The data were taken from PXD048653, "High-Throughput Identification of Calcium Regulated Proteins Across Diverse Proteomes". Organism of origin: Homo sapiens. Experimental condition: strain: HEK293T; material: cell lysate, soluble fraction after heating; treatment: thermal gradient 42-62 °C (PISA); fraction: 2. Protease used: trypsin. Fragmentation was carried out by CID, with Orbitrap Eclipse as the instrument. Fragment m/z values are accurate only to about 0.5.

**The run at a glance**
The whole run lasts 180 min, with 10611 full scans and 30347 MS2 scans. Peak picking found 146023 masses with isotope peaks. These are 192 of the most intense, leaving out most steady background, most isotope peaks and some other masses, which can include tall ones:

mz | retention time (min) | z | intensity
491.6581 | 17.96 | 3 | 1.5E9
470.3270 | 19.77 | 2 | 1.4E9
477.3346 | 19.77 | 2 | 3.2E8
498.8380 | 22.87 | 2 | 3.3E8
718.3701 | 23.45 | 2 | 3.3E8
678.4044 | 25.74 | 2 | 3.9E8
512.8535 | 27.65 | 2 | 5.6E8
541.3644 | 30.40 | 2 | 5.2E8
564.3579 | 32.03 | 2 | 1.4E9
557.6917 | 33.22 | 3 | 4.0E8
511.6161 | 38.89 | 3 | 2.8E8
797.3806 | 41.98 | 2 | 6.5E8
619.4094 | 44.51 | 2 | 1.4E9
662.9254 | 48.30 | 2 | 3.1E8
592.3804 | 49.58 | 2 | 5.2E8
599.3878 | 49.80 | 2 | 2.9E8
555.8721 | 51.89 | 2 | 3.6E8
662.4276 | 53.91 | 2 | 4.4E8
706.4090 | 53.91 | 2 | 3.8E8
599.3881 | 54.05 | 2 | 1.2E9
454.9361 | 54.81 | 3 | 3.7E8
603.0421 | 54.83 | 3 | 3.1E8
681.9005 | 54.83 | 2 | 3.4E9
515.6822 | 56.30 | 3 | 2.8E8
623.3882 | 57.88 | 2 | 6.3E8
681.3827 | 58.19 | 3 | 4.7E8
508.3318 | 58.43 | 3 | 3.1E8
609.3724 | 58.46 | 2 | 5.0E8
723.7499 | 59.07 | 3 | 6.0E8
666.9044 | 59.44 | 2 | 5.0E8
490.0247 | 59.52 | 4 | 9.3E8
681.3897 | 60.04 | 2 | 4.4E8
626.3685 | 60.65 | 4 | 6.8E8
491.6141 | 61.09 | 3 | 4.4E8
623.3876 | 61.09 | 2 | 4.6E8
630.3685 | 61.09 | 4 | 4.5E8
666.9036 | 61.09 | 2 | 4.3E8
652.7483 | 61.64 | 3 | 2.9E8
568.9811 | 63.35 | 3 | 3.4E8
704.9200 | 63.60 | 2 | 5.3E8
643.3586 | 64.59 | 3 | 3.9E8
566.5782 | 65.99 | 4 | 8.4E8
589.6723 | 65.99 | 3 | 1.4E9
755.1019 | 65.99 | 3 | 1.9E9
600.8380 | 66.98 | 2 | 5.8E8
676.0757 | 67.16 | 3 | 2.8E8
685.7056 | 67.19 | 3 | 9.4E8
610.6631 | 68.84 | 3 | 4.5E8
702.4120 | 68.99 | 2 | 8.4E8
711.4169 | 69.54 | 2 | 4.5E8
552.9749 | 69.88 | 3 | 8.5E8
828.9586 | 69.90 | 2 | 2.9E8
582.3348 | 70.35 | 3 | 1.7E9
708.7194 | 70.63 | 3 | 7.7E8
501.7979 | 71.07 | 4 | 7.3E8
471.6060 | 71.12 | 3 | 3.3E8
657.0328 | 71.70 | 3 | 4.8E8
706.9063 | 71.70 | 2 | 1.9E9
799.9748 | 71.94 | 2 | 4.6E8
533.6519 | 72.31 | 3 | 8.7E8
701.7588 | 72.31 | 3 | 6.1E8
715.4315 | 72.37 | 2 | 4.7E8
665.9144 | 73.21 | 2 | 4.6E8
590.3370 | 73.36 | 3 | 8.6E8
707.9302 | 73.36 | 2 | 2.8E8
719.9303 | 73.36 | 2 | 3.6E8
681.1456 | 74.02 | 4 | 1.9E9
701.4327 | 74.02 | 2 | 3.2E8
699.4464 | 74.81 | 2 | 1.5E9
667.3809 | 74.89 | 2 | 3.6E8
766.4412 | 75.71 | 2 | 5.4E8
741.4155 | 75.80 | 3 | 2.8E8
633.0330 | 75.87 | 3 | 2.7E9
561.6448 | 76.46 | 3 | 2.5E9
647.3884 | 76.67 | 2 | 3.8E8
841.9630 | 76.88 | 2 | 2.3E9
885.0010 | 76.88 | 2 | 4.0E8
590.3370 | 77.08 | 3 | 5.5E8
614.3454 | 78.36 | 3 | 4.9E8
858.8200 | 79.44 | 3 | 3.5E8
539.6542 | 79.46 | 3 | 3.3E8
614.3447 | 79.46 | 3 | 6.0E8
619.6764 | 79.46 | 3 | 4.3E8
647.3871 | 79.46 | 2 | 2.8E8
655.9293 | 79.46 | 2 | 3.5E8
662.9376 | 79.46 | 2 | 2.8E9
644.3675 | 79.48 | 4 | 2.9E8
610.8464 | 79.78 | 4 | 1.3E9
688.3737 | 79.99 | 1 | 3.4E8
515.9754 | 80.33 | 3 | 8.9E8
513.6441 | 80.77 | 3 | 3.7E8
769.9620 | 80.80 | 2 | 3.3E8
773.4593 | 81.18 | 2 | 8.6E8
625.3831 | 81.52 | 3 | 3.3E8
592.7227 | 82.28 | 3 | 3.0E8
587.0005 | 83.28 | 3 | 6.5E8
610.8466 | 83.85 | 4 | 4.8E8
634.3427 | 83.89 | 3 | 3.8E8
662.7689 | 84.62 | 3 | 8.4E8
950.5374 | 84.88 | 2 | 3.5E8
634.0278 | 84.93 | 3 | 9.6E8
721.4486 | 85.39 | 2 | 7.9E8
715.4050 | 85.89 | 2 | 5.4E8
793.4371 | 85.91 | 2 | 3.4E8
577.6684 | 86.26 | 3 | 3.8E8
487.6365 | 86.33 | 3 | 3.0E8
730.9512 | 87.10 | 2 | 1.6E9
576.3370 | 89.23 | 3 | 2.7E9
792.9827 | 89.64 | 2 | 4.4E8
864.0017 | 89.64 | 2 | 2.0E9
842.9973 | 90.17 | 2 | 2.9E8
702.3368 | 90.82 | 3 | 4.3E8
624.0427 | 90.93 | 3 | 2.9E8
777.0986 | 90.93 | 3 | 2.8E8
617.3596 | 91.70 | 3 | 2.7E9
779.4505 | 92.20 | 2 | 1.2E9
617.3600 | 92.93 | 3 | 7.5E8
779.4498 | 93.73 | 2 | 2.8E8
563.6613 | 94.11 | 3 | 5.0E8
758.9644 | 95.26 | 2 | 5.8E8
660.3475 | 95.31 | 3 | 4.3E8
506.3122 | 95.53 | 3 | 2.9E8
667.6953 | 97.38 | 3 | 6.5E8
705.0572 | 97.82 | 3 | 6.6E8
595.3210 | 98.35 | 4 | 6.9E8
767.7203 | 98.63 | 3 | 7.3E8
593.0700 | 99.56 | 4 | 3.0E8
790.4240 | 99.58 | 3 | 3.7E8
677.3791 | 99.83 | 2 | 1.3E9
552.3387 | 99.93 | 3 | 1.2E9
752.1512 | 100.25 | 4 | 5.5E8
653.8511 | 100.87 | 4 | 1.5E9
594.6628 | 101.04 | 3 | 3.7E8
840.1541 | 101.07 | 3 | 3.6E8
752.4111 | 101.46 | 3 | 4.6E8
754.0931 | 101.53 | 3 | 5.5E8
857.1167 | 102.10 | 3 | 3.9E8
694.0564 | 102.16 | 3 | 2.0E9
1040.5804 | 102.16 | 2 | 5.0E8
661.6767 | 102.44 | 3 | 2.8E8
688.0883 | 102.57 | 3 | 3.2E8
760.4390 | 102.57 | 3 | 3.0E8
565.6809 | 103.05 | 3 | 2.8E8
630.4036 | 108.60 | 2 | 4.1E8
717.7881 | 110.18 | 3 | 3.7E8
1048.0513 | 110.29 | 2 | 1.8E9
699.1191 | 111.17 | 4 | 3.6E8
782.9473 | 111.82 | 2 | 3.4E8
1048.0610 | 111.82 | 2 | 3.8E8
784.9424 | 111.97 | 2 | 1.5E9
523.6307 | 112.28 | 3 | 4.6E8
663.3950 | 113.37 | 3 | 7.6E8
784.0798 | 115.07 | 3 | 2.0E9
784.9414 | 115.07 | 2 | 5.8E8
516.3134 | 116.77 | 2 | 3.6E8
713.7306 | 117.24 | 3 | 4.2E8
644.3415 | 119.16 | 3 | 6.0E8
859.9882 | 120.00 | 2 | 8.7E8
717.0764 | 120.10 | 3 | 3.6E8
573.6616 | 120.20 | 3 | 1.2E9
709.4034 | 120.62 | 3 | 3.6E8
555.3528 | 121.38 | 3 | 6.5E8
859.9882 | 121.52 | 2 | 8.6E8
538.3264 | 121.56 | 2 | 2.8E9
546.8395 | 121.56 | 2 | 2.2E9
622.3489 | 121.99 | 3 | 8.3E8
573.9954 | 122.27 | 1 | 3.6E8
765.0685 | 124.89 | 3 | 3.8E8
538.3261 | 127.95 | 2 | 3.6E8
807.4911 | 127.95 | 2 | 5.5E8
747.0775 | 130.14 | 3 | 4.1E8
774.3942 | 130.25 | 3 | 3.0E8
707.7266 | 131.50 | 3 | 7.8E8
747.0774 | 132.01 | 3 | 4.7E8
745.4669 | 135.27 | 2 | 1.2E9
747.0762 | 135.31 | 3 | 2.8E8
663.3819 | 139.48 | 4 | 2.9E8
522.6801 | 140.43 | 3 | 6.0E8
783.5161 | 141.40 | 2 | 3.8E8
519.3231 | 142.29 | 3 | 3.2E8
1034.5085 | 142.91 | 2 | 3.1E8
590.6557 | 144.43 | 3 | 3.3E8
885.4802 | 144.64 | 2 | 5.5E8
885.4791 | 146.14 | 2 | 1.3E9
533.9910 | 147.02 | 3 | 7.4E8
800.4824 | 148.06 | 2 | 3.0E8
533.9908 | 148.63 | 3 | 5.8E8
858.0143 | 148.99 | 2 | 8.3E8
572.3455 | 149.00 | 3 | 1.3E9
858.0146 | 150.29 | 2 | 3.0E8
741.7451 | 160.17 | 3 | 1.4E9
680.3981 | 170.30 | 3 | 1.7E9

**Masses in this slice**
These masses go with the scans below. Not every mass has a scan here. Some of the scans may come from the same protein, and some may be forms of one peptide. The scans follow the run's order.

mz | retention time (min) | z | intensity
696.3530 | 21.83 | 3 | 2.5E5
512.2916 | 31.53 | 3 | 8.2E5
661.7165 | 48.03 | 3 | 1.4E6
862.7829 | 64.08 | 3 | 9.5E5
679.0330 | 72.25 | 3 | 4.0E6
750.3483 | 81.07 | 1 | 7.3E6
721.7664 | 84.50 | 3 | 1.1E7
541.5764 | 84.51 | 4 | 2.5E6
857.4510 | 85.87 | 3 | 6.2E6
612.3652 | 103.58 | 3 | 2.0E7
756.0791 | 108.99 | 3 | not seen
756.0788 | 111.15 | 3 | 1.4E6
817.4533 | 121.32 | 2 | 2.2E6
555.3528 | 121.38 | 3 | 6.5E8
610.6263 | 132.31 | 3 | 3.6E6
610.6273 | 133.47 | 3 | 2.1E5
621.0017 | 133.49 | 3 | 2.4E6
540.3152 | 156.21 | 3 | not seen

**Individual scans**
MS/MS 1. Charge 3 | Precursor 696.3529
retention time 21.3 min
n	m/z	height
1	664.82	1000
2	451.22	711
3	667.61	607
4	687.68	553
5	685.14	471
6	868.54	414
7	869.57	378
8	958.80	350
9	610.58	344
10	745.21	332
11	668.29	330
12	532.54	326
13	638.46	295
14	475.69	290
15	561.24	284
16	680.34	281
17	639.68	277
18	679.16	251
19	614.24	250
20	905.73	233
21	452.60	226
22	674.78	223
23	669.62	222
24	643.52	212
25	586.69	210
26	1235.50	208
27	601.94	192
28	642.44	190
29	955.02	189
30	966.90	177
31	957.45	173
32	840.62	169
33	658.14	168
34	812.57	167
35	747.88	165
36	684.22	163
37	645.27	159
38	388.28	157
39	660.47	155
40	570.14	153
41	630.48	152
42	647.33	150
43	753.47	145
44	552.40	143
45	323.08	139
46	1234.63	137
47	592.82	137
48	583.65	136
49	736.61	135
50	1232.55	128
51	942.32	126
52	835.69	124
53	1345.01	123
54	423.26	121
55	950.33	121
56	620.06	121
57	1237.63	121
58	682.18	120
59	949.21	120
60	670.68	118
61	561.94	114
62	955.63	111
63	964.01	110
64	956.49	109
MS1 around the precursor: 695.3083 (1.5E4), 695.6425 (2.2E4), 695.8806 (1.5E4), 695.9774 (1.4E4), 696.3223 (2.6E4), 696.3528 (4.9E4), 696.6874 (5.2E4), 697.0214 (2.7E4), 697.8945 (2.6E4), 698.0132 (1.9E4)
Peak assignments: 451.22 y1 +K(+304.21), 868.54 y5, 570.14 y8++ +NGV, 638.46 y9++ +H, 684.22 b3 +(+304.21)-SYE, 812.57 b4 +Q, 532.54 b6++ +HN, 610.58 b8++ +GV, 667.61 b9++ +D, 753.47 y4 or b11++
Likeliest peptide: (+304.21)-SYEQHNGVDGNMK(+304.21)
Confidence in the match: 0.98
Competing matches: none close
From: Metastasis-associated protein MTA1 (MTA1, Q13330)

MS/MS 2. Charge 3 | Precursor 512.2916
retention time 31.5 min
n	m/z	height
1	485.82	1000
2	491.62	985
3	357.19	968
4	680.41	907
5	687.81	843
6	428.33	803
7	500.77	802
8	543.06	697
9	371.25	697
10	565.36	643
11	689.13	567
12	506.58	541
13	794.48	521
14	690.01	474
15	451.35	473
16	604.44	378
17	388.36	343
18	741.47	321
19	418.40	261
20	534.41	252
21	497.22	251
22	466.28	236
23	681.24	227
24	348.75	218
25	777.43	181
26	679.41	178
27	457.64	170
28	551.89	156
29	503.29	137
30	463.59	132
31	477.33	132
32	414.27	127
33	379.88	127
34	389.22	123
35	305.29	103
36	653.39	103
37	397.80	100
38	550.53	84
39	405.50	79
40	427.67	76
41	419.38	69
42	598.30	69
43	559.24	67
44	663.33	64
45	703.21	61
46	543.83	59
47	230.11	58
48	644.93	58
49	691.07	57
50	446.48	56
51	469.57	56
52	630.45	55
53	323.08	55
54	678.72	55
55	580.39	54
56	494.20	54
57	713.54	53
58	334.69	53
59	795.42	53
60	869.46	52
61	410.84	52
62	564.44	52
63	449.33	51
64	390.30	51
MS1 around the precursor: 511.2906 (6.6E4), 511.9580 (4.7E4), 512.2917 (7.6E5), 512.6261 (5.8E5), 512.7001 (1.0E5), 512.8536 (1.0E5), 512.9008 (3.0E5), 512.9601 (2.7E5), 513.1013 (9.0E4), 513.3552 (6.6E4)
Peak assignments: 451.35 y1 +K(+304.21), 565.36 y2 +N, 680.41 y3 +D, 794.48 y4 +N, 397.80 y4++, 466.28 y5++ +H, 559.24 y6++ +W, 418.40 b1 +(+304.21)-I, 604.44 b2 +W, 741.47 b3 +H, 371.25 b3++, 428.33 b4++ +N, 485.82 b5++ +D, 543.06 b6++ +N, 777.43 y4-NH3, 550.53 y6-H2O++, 713.54 a3, 506.58 p-H2O+++, 419.38 b1 13C, 681.24 y3 13C, 795.42 y4 13C
Likeliest peptide: (+304.21)-IWHNDNK(+304.21)
Confidence in the match: 0.99
Competing matches: none close
From: Creatine kinase B-type (CKB, P12277) (or a close relative)

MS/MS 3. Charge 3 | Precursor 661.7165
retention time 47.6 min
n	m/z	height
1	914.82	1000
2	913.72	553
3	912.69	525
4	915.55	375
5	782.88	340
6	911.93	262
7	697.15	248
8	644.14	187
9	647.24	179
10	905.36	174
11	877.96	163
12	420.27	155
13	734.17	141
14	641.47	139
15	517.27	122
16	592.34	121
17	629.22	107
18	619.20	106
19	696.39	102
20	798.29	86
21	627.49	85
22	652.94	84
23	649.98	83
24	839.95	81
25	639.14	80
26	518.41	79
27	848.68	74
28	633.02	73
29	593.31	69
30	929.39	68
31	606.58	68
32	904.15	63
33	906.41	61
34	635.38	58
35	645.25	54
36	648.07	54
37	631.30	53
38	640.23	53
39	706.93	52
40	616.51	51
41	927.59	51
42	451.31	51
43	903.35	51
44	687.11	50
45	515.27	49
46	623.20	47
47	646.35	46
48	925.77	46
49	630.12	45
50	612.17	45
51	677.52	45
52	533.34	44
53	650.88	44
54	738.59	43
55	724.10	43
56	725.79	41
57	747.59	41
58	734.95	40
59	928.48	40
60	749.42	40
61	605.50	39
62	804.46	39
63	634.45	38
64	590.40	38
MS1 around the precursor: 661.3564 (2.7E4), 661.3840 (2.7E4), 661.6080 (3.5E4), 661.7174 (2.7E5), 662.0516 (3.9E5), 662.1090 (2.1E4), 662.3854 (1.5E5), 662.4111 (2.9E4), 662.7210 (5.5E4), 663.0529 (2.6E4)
Peak assignments: 517.27 y5, 647.24 y9++, 696.39 y10++ +V, 782.88 y12++ +GD, 420.27 b1 +(+304.21)-D, 592.34 b3 +GD, 804.46 b5 +VI, 619.20 b6++ +K(+304.21), 734.17 b8++ +TE, 798.29 b10++ +GA, 905.36 b12++ +TL
Likeliest peptide: (+304.21)-DGDVIK(+304.21)TEGATLR
Confidence in the match: 0.99
Competing matches: none close
From: Endoribonuclease LACTB2 (LACTB2, Q53H82)

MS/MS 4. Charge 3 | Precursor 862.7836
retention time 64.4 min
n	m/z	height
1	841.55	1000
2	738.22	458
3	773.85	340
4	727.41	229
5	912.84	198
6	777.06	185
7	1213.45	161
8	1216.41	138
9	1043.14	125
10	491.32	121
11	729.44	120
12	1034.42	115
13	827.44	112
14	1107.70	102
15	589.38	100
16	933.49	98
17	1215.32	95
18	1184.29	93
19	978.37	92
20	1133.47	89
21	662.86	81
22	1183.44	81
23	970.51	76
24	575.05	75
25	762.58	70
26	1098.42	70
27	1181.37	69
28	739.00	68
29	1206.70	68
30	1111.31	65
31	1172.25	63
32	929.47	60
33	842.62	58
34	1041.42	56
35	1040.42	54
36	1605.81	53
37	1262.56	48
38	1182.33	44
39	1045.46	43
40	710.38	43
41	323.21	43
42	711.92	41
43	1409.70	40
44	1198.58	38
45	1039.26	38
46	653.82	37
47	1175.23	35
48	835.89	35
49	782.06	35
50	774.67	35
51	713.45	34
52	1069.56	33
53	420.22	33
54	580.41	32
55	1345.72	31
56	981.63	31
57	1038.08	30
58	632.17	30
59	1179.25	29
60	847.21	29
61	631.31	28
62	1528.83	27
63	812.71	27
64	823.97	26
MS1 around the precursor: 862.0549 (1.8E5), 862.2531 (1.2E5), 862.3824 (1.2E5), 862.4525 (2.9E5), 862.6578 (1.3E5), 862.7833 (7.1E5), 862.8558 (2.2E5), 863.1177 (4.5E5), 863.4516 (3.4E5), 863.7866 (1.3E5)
Peak assignments: 729.44 y6, 933.49 y8 +GM(+15.99), 1034.42 y9 +T, 1133.47 y10 +V, 1262.56 y11 +E, 1409.70 y12 +F, 1605.81 y14 +PV, 420.22 b1 +(+304.21)-D, 981.63 b3 +K(+304.21)E, 491.32 b3++, 589.38 b5++ +PV, 662.86 b6++ +F, 727.41 b7++ +E, 777.06 b8++ +V, 827.44 b9++ +T, 929.47 b11++ +GM(+15.99), 978.37 b12++ +P, 1206.70 b16++
Likeliest peptide: (+304.21)-DK(+304.21)EPVFEVTGM(+15.99)PENVDR
Confidence in the match: 0.99
Competing matches: none close
From: RNA-binding E3 ubiquitin-protein ligase MEX3C (MEX3C, Q5U5Q3) (or a close relative)

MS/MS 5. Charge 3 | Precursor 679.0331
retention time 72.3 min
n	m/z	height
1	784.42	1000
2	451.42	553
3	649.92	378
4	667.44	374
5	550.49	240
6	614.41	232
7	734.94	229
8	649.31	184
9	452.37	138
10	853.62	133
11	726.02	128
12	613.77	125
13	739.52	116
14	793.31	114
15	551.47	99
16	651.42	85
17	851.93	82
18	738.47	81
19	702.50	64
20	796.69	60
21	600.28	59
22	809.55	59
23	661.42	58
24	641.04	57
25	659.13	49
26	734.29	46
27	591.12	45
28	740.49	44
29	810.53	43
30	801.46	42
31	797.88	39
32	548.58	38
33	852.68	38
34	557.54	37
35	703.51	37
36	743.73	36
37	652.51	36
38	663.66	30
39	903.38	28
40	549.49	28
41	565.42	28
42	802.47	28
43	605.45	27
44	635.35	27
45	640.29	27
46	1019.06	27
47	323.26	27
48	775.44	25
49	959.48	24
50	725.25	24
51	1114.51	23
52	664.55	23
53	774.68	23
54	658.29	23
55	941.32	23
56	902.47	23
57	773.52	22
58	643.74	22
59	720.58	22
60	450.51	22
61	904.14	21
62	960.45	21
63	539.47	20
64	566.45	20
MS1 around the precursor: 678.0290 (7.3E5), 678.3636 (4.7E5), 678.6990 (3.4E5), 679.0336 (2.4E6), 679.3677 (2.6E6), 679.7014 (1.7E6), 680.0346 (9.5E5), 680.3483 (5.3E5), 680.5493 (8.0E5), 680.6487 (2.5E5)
Peak assignments: nothing assigned
Likeliest peptide: no confident match

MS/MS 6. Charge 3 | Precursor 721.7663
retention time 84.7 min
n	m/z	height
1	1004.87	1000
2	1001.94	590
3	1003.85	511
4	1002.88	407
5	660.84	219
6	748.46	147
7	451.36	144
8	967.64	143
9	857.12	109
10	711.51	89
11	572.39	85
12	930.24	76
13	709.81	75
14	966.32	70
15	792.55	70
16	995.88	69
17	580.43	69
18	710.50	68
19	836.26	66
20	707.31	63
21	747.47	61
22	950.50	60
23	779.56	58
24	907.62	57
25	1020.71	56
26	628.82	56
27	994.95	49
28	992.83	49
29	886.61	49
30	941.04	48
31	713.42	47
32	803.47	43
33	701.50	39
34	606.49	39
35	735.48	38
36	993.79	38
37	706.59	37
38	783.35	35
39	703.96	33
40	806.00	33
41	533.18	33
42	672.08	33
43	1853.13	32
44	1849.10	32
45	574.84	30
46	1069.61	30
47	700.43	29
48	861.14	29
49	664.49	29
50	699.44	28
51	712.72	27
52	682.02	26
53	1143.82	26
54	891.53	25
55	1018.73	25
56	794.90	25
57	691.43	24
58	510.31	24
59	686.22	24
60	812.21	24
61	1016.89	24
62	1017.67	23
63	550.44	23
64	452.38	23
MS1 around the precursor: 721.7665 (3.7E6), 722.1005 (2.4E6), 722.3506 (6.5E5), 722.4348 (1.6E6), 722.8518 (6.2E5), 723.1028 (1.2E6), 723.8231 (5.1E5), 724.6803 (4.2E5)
Peak assignments: 451.36 y1 +K(+304.21), 580.43 y2 +E, 711.51 y3 +M, 1143.82 y4 +K(+304.21), 572.39 y4++, 664.49 y6++ +AL, 779.56 y8++ +ET, 836.26 y9++ +I, 886.61 y10++ +T, 606.49 b3 +(+304.21)-STI, 735.48 b4 +E, 907.62 b6 +TA, 1020.71 b7 +L, 792.55 b9++ +K(+304.21)M, 857.12 b10++ +E, 452.38 y1 13C
Likeliest peptide: (+304.21)-STIETALK(+304.21)MEK(+304.21)
Confidence in the match: 0.99
Competing matches: none close
From: Translational activator of cytochrome c oxidase 1 (TACO1, Q9BSH4)

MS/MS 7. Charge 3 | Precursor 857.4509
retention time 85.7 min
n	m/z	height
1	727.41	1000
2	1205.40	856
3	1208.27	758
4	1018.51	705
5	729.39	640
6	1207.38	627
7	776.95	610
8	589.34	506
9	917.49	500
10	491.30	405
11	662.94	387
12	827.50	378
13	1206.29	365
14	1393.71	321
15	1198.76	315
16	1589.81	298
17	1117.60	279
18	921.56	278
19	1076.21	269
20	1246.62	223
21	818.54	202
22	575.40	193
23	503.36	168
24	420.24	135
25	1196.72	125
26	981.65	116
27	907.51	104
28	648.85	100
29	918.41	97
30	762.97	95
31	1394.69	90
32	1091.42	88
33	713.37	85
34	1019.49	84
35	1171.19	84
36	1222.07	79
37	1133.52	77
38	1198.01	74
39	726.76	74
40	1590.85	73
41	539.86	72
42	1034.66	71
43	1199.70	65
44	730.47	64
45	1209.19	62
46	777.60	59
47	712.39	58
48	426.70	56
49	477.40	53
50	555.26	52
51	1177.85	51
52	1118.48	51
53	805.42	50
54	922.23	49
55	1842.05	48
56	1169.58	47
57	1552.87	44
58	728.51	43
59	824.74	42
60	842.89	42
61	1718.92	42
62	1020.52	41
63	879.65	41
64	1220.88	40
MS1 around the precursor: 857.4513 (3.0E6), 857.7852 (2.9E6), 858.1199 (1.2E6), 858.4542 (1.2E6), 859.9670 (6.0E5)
Relative to scan 4, this peptide measures about 16.00 Da lighter. The peaks in common include scan 4's b3, b3++, b5++, b6++, b7++, b8++, b9++ and y6. Shifted by that mass, divided by the ion's charge: scan 4's b11++ to 921.56, b16++ to 1198.76, y8 to 917.49, y9 to 1018.51, y10 to 1117.60.
Peak assignments: 503.36 y4, 729.39 y6 +PE, 917.49 y8 +GM, 1018.51 y9 +T, 1117.60 y10 +V, 1246.62 y11 +E, 1393.71 y12 +F, 1589.81 y14 +PV, 1718.92 y15 +E, 1076.21 y16++ +K(+304.21), 420.24 b1 +(+304.21)-D, 981.65 b3 +K(+304.21)E, 491.30 b3++, 539.86 b4++ +P, 1177.85 b5 +V, 589.34 b5++, 662.94 b6++ +F, 727.41 b7++ +E, 1552.87 b8 +V, 776.95 b8++, 827.50 b9++ +T, 1842.05 b11 +GM, 921.56 b11++, 1034.66 b13++ +PE, 1091.42 b14++ +N, 1198.76 b16++ +VD, 712.39 y6-NH3, 818.54 b9-H2O++, 824.74 a2, 730.47 y6 13C, 918.41 y8 13C, 1019.49 y9 13C, 1118.48 y10 13C, 1394.69 y12 13C, 1590.85 y14 13C
Likeliest peptide: (+304.21)-DK(+304.21)EPVFEVTGMPENVDR
Confidence in the match: 0.99
Competing matches: none close
From: RNA-binding E3 ubiquitin-protein ligase MEX3C (MEX3C, Q5U5Q3) (or a close relative)

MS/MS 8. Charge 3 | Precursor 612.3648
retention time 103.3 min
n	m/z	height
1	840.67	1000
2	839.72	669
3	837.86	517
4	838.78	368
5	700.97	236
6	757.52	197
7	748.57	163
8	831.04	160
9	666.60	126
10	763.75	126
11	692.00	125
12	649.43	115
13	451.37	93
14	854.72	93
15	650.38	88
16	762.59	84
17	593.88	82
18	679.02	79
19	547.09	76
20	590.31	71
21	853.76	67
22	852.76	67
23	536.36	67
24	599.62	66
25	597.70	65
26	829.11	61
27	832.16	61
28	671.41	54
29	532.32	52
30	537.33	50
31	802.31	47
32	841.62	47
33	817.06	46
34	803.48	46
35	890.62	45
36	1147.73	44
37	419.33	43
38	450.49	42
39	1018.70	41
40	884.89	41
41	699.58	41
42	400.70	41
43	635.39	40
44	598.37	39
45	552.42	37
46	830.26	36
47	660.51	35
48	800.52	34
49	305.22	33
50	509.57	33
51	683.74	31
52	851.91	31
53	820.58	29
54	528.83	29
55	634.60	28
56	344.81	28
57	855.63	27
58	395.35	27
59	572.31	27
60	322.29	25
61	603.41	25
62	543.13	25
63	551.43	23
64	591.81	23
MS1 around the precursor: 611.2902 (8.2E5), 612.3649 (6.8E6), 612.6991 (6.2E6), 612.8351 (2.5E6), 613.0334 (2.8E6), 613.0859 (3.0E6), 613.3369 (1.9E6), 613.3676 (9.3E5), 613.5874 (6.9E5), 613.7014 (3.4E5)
Peak assignments: 322.29 y2 +FR, 536.36 y4 +TL, 649.43 y5 +L, 762.59 y6 +I, 890.62 y7 +Q, 1018.70 y8 +Q, 1147.73 y9 +E, 419.33 b1 +(+304.21)-N, 532.32 b2 +I, 593.88 b7++, 700.97 b9++ +LT, 757.52 b10++ +L, 831.04 b11++ +F, 305.22 y2-NH3, 671.41 b3-NH3, 800.52 b4-NH3, 692.00 b9-H2O++, 748.57 b10-H2O++, 660.51 a3
Likeliest peptide: (+304.21)-NIREQQILTLFR
Confidence in the match: 0.99
Competing matches: none close
From: Endoribonuclease LACTB2 (LACTB2, Q53H82)

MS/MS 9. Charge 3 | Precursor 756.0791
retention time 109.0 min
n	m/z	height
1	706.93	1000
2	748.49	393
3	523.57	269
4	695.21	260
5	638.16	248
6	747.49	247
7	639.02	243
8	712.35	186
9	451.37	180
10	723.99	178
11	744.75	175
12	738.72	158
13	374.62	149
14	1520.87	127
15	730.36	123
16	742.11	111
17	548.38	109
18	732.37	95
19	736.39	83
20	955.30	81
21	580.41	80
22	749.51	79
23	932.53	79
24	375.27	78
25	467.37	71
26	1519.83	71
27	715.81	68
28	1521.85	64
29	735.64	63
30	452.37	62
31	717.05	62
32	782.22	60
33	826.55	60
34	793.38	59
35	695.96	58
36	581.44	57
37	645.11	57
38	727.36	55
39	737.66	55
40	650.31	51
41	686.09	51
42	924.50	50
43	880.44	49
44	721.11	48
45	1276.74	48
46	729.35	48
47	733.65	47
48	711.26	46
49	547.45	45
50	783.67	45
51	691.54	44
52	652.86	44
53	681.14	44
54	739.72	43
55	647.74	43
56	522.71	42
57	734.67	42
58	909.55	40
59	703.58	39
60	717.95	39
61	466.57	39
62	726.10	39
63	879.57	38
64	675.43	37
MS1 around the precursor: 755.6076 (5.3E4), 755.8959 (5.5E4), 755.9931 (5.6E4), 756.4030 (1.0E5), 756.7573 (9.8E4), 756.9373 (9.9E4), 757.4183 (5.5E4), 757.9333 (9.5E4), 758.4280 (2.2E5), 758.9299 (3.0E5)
Peak assignments: 451.37 y1 +K(+304.21), 650.31 y3 +AQ, 747.49 y4 +P, 374.62 y4++, 703.58 y10++, 547.45 b2 +(+304.21)-LE, 675.43 b3 +Q, 732.37 b4 +G, 932.53 b6 +Q(+0.98)A, 523.57 b7++ +I, 638.16 b9++ +DD, 695.21 b10++ +L, 1519.83 b11 +M, 730.36 y4-NH3, 452.37 y1 13C
Likeliest peptide: (+304.21)-LEQGQ(+0.98)AIDDLMPAQK(+304.21)
Confidence in the match: 0.75
Competing matches: (+304.21)-LEQGQAIDDLMPAQ(+0.98)K(+304.21) [0.10]; (+304.21)-LEQ(+0.98)GQAIDDLMPAQK(+304.21) [0.10]
From: Creatine kinase B-type (CKB, P12277)

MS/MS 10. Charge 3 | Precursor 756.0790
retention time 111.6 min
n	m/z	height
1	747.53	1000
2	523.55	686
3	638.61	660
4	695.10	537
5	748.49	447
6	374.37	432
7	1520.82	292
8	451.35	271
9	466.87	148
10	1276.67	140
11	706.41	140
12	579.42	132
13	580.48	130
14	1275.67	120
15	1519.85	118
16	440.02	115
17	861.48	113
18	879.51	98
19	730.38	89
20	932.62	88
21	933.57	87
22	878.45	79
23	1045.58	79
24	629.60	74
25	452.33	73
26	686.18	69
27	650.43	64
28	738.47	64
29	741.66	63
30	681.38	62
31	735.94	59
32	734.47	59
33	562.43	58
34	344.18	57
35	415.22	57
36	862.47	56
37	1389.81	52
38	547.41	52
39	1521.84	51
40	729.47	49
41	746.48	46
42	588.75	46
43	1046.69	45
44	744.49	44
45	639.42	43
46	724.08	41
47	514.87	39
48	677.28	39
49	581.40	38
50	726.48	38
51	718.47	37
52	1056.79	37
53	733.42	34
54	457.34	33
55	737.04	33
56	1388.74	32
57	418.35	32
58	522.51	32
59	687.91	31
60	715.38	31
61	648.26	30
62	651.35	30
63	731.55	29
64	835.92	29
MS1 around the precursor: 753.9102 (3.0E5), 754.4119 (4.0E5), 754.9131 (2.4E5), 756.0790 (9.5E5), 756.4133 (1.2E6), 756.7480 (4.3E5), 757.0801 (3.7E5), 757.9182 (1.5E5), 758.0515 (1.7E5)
Peak assignments: 451.35 y1 +K(+304.21), 579.42 y2 +Q, 650.43 y3 +A, 747.53 y4 +P, 374.37 y4++, 878.45 y5 +M, 440.02 y5++, 418.35 b1 +(+304.21)-L, 547.41 b2 +E, 733.42 b4 +Q(+0.98)G, 861.48 b5 +Q, 932.62 b6 +A, 466.87 b6++, 1045.58 b7 +I, 523.55 b7++, 1275.67 b9 +DD, 638.61 b9++, 1388.74 b10 +L, 695.10 b10++, 1519.85 b11 +M, 562.43 y2-NH3, 729.47 y4-H2O, 730.38 y4-NH3, 715.38 b4-H2O, 452.33 y1 13C, 651.35 y3 13C, 731.55 y4-NH3 13C, 748.49 y4 13C, 862.47 b5 13C, 1046.69 b7 13C
Likeliest peptide: (+304.21)-LEQ(+0.98)GQAIDDLMPAQK(+304.21)
Confidence in the match: 0.75
Competing matches: (+304.21)-LEQGQ(+0.98)AIDDLMPAQK(+304.21) [0.20]
From: Creatine kinase B-type (CKB, P12277)

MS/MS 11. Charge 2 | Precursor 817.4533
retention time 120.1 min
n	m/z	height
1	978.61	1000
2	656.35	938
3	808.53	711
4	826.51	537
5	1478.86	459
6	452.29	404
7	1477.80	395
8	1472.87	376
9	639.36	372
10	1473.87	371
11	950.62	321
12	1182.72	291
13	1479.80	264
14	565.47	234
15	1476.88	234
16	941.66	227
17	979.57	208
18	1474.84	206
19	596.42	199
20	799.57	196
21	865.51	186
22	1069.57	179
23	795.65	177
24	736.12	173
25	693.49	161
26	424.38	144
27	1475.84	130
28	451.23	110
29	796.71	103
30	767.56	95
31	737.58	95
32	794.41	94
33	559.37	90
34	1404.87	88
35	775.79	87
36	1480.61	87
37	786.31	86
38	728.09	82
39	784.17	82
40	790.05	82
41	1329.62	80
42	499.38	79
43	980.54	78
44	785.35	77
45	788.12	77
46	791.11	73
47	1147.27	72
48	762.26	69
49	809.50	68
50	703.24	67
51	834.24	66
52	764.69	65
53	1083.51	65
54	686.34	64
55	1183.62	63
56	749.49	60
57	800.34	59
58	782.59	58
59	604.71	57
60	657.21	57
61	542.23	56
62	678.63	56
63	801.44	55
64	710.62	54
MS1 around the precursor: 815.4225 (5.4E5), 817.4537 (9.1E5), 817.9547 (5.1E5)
Peak assignments: 559.37 y4, 656.35 y5 +P, 826.51 y7 +GL, 941.66 y8 +D, 1069.57 y9 +Q, 1182.72 y10 +L, 452.29 b1 +(+304.21)-F, 565.47 b2 +L, 693.49 b3 +Q, 865.51 b5 +DG, 978.61 b6 +L, 542.23 y4-NH3, 639.36 y5-NH3, 424.38 a1, 657.21 y5 13C, 979.57 b6 13C, 1183.62 y10 13C
Likeliest peptide: (+304.21)-FLQDGLPPTWR
Confidence in the match: 0.99
Competing matches: none close
From: Mediator of RNA polymerase II transcription subunit 27 (MED27, Q6P2C8)

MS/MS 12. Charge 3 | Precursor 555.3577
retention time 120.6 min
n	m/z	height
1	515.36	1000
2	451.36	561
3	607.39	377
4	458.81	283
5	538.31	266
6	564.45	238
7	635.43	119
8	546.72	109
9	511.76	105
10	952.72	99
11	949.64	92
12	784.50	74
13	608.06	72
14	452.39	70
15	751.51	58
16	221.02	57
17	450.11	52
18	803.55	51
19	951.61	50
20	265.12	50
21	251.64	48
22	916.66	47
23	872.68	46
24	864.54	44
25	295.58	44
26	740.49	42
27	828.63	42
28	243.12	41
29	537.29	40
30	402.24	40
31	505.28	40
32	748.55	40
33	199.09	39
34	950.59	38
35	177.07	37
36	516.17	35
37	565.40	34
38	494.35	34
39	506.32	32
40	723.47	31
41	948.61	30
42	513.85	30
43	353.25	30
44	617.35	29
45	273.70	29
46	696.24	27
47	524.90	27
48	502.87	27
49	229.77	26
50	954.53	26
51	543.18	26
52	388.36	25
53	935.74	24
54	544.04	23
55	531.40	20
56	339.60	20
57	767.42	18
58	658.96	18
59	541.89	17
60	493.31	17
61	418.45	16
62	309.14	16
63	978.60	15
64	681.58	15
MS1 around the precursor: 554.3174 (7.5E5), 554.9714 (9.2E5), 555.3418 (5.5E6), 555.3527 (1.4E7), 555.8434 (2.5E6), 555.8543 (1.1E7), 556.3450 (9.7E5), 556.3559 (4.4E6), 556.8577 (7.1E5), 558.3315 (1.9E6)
Peak assignments: 451.36 y1 +K(+304.21), 564.45 y2 +L, 635.43 y3 +A, 748.55 y4 +L, 418.45 b1 +(+304.21)-L, 803.55 b4 +QQE, 916.66 b5 +L, 458.81 b5++, 515.36 b6++ +L, 607.39 b8++ +AL, 452.39 y1 13C, 565.40 y2 13C
Likeliest peptide: (+304.21)-LQQELLALK(+304.21)
Confidence in the match: 0.85
Competing matches: (+304.21)-LQQELLAIK(+304.21) [0.15]
From: Histone deacetylase 4 (HDAC4, P56524) (or a close relative)

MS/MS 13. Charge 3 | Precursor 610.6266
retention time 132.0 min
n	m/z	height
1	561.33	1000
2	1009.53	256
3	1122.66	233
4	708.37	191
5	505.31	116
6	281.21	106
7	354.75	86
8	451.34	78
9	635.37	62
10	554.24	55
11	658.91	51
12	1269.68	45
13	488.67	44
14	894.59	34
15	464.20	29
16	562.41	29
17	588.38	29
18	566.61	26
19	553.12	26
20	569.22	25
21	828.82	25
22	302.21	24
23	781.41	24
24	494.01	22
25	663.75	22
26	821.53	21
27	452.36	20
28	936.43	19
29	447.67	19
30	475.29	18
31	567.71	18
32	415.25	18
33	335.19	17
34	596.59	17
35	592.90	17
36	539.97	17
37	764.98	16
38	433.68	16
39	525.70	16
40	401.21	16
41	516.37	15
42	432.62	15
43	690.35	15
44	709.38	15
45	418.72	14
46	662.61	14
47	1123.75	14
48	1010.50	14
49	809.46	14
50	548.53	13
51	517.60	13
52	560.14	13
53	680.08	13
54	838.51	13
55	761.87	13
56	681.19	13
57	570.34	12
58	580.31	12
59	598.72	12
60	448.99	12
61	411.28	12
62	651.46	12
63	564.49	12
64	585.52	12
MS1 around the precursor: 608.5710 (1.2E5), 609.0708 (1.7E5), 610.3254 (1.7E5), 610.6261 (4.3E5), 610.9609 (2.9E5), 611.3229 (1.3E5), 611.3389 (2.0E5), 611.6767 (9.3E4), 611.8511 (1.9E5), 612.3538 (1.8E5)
Peak assignments: 464.20 y3 +EC(+57.02)R, 561.33 y4 +P, 281.21 y4++, 708.37 y5 +F, 354.75 y5++, 821.53 y6 +L, 302.21 b2 +(+42.01)-MQ, 781.41 b6, 894.59 b7 +L, 1009.53 b8 +D, 505.31 b8++, 1122.66 b9 +L, 1269.68 b10 +F, 562.41 y4 13C, 709.38 y5 13C, 1010.50 b8 13C, 1123.75 b9 13C
Likeliest peptide: (+42.01)-MQLTHQLDLFPEC(+57.02)R
Confidence in the match: 0.99
Competing matches: none close
From: EKC/KEOPS complex subunit TPRKB (TPRKB, Q9Y3C4)

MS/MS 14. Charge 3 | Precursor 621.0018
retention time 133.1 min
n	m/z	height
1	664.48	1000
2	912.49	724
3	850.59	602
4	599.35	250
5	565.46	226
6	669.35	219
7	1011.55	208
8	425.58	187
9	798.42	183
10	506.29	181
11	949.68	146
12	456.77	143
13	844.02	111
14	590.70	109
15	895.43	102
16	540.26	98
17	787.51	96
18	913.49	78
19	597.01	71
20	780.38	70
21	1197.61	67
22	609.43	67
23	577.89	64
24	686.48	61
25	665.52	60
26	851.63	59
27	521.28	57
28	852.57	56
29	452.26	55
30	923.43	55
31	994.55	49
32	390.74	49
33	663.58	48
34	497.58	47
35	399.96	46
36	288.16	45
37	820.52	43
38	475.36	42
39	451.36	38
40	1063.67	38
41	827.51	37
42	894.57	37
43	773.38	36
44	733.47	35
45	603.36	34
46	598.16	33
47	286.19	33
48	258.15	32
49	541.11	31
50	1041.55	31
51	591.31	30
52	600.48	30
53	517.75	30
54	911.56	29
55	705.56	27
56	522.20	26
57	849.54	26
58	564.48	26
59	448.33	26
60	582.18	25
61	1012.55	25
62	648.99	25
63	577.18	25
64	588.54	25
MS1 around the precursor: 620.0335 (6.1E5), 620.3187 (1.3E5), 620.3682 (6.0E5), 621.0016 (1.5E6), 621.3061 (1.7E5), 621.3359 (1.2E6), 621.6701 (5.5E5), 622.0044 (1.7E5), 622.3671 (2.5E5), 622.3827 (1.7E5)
Peak assignments: 288.16 y2 +LR, 540.26 y4 +DH, 669.35 y5 +E, 798.42 y6 +E, 912.49 y7 +N, 456.77 y7++, 1011.55 y8 +V, 506.29 y8++, 1197.61 y9 +W, 599.35 y9++, 648.99 y10++ +V, 705.56 y11++ +L, 452.26 b1 +(+304.21)-F, 565.46 b2 +L, 664.48 b3 +V, 850.59 b4 +W, 949.68 b5 +V, 1063.67 b6 +N, 597.01 b7++ +E, 787.51 b10++ +EDH, 844.02 b11++ +L, 780.38 y6-H2O, 895.43 y7-NH3, 994.55 y8-NH3, 541.11 y4 13C, 665.52 b3 13C, 851.63 b4 13C, 913.49 y7 13C, 1012.55 y8 13C
Likeliest peptide: (+304.21)-FLVWVNEEDHLR
Confidence in the match: 0.99
Competing matches: none close
From: Creatine kinase B-type (CKB, P12277) (or a close relative)

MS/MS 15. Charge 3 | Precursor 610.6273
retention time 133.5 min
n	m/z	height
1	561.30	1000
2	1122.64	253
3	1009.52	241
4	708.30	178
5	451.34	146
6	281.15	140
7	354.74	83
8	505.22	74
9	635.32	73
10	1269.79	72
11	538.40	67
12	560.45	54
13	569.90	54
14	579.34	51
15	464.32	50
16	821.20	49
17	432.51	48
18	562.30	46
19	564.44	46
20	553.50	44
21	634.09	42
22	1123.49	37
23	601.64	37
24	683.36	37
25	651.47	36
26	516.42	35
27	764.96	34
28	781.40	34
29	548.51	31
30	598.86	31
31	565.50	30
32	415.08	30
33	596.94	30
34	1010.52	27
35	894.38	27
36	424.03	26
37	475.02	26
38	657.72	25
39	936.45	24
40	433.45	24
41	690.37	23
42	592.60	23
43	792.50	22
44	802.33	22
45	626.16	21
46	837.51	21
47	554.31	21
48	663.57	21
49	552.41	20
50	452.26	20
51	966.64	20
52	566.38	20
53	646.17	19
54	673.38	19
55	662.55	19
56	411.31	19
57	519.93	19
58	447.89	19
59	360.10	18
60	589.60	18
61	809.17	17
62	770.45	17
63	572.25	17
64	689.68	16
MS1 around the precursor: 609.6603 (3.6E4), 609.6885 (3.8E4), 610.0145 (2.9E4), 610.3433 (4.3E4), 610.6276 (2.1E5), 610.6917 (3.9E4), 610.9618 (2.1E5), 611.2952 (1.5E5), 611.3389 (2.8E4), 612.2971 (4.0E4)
Same precursor as scan 13, but 2 min later. The peaks in common include that scan's b8, b9, b10, y3, y4, y4++, y5 and y5++.
Peak assignments: 464.32 y3 +EC(+57.02)R, 561.30 y4 +P, 281.15 y4++, 708.30 y5 +F, 354.74 y5++, 936.45 y7 +DL, 764.96 y12++, 781.40 b6, 894.38 b7 +L, 1009.52 b8 +D, 1122.64 b9 +L, 1269.79 b10 +F, 690.37 y5-H2O, 562.30 y4 13C, 1010.52 b8 13C, 1123.49 b9 13C
Likeliest peptide: (+42.01)-MQLTHQLDLFPEC(+57.02)R
Confidence in the match: 0.99
Competing matches: none close
From: EKC/KEOPS complex subunit TPRKB (TPRKB, Q9Y3C4)

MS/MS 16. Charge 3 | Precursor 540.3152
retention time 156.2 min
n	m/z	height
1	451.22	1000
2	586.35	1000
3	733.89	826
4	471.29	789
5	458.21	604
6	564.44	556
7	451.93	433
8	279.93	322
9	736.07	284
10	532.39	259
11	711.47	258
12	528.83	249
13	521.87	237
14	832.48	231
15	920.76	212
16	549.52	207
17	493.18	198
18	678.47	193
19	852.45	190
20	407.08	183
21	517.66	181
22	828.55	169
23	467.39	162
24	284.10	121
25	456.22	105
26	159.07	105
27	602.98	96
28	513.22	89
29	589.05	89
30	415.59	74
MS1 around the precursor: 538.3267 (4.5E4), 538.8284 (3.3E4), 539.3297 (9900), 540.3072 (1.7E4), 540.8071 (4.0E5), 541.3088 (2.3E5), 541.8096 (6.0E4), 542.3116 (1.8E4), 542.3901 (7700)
Peak assignments: nothing assigned
Likeliest peptide: unassigned

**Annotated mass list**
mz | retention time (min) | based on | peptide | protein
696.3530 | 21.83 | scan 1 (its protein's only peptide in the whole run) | (+304.21)-SYEQHNGVDGNMK(+304.21) | MTA1 (rests on one peptide)
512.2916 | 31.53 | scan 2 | (+304.21)-IWHNDNK(+304.21) | CKB (or a close relative)
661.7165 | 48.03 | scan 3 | (+304.21)-DGDVIK(+304.21)TEGATLR | LACTB2
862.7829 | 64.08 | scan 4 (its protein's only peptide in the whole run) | (+304.21)-DK(+304.21)EPVFEVTGM(+15.99)PENVDR | MEX3C (or a close relative) (rests on one peptide)
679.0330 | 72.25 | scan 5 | unlabelled | -
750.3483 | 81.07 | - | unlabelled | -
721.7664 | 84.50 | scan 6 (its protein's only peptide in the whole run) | (+304.21)-STIETALK(+304.21)MEK(+304.21) | TACO1 (rests on one peptide)
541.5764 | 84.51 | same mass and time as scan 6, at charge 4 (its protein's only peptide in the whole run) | (+304.21)-STIETALK(+304.21)MEK(+304.21) | TACO1 (rests on one peptide)
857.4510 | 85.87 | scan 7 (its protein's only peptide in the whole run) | (+304.21)-DK(+304.21)EPVFEVTGMPENVDR | MEX3C (or a close relative) (rests on one peptide)
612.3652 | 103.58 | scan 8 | (+304.21)-NIREQQILTLFR | LACTB2
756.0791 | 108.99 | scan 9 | (+304.21)-LEQGQ(+0.98)AIDDLMPAQK(+304.21) (site uncertain) | CKB
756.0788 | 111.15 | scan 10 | (+304.21)-LEQ(+0.98)GQAIDDLMPAQK(+304.21) (site uncertain) | CKB
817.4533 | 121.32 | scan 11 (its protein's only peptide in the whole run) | (+304.21)-FLQDGLPPTWR | MED27 (rests on one peptide)
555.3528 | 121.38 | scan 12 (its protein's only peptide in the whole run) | (+304.21)-LQQELLALK(+304.21) | HDAC4 (or a close relative) (rests on one peptide)
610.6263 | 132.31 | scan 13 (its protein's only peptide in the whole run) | (+42.01)-MQLTHQLDLFPEC(+57.02)R | TPRKB (rests on one peptide)
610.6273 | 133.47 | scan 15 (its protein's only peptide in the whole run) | (+42.01)-MQLTHQLDLFPEC(+57.02)R | TPRKB (rests on one peptide)
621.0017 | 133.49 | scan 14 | (+304.21)-FLVWVNEEDHLR | CKB (or a close relative)
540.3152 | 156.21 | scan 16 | unlabelled | -

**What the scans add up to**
- Scans 2, 9, 10 and 14: 3 peptides of Creatine kinase B-type (CKB, P12277). These scans cover residues 217-223, 225-236 and 367-381 of its 381 residues. 2 of the peptides could also come from a close relative.
- Scans 3 and 8: 2 peptides of Endoribonuclease LACTB2 (LACTB2, Q53H82). These scans cover residues 126-138 and 218-229 of its 288 residues.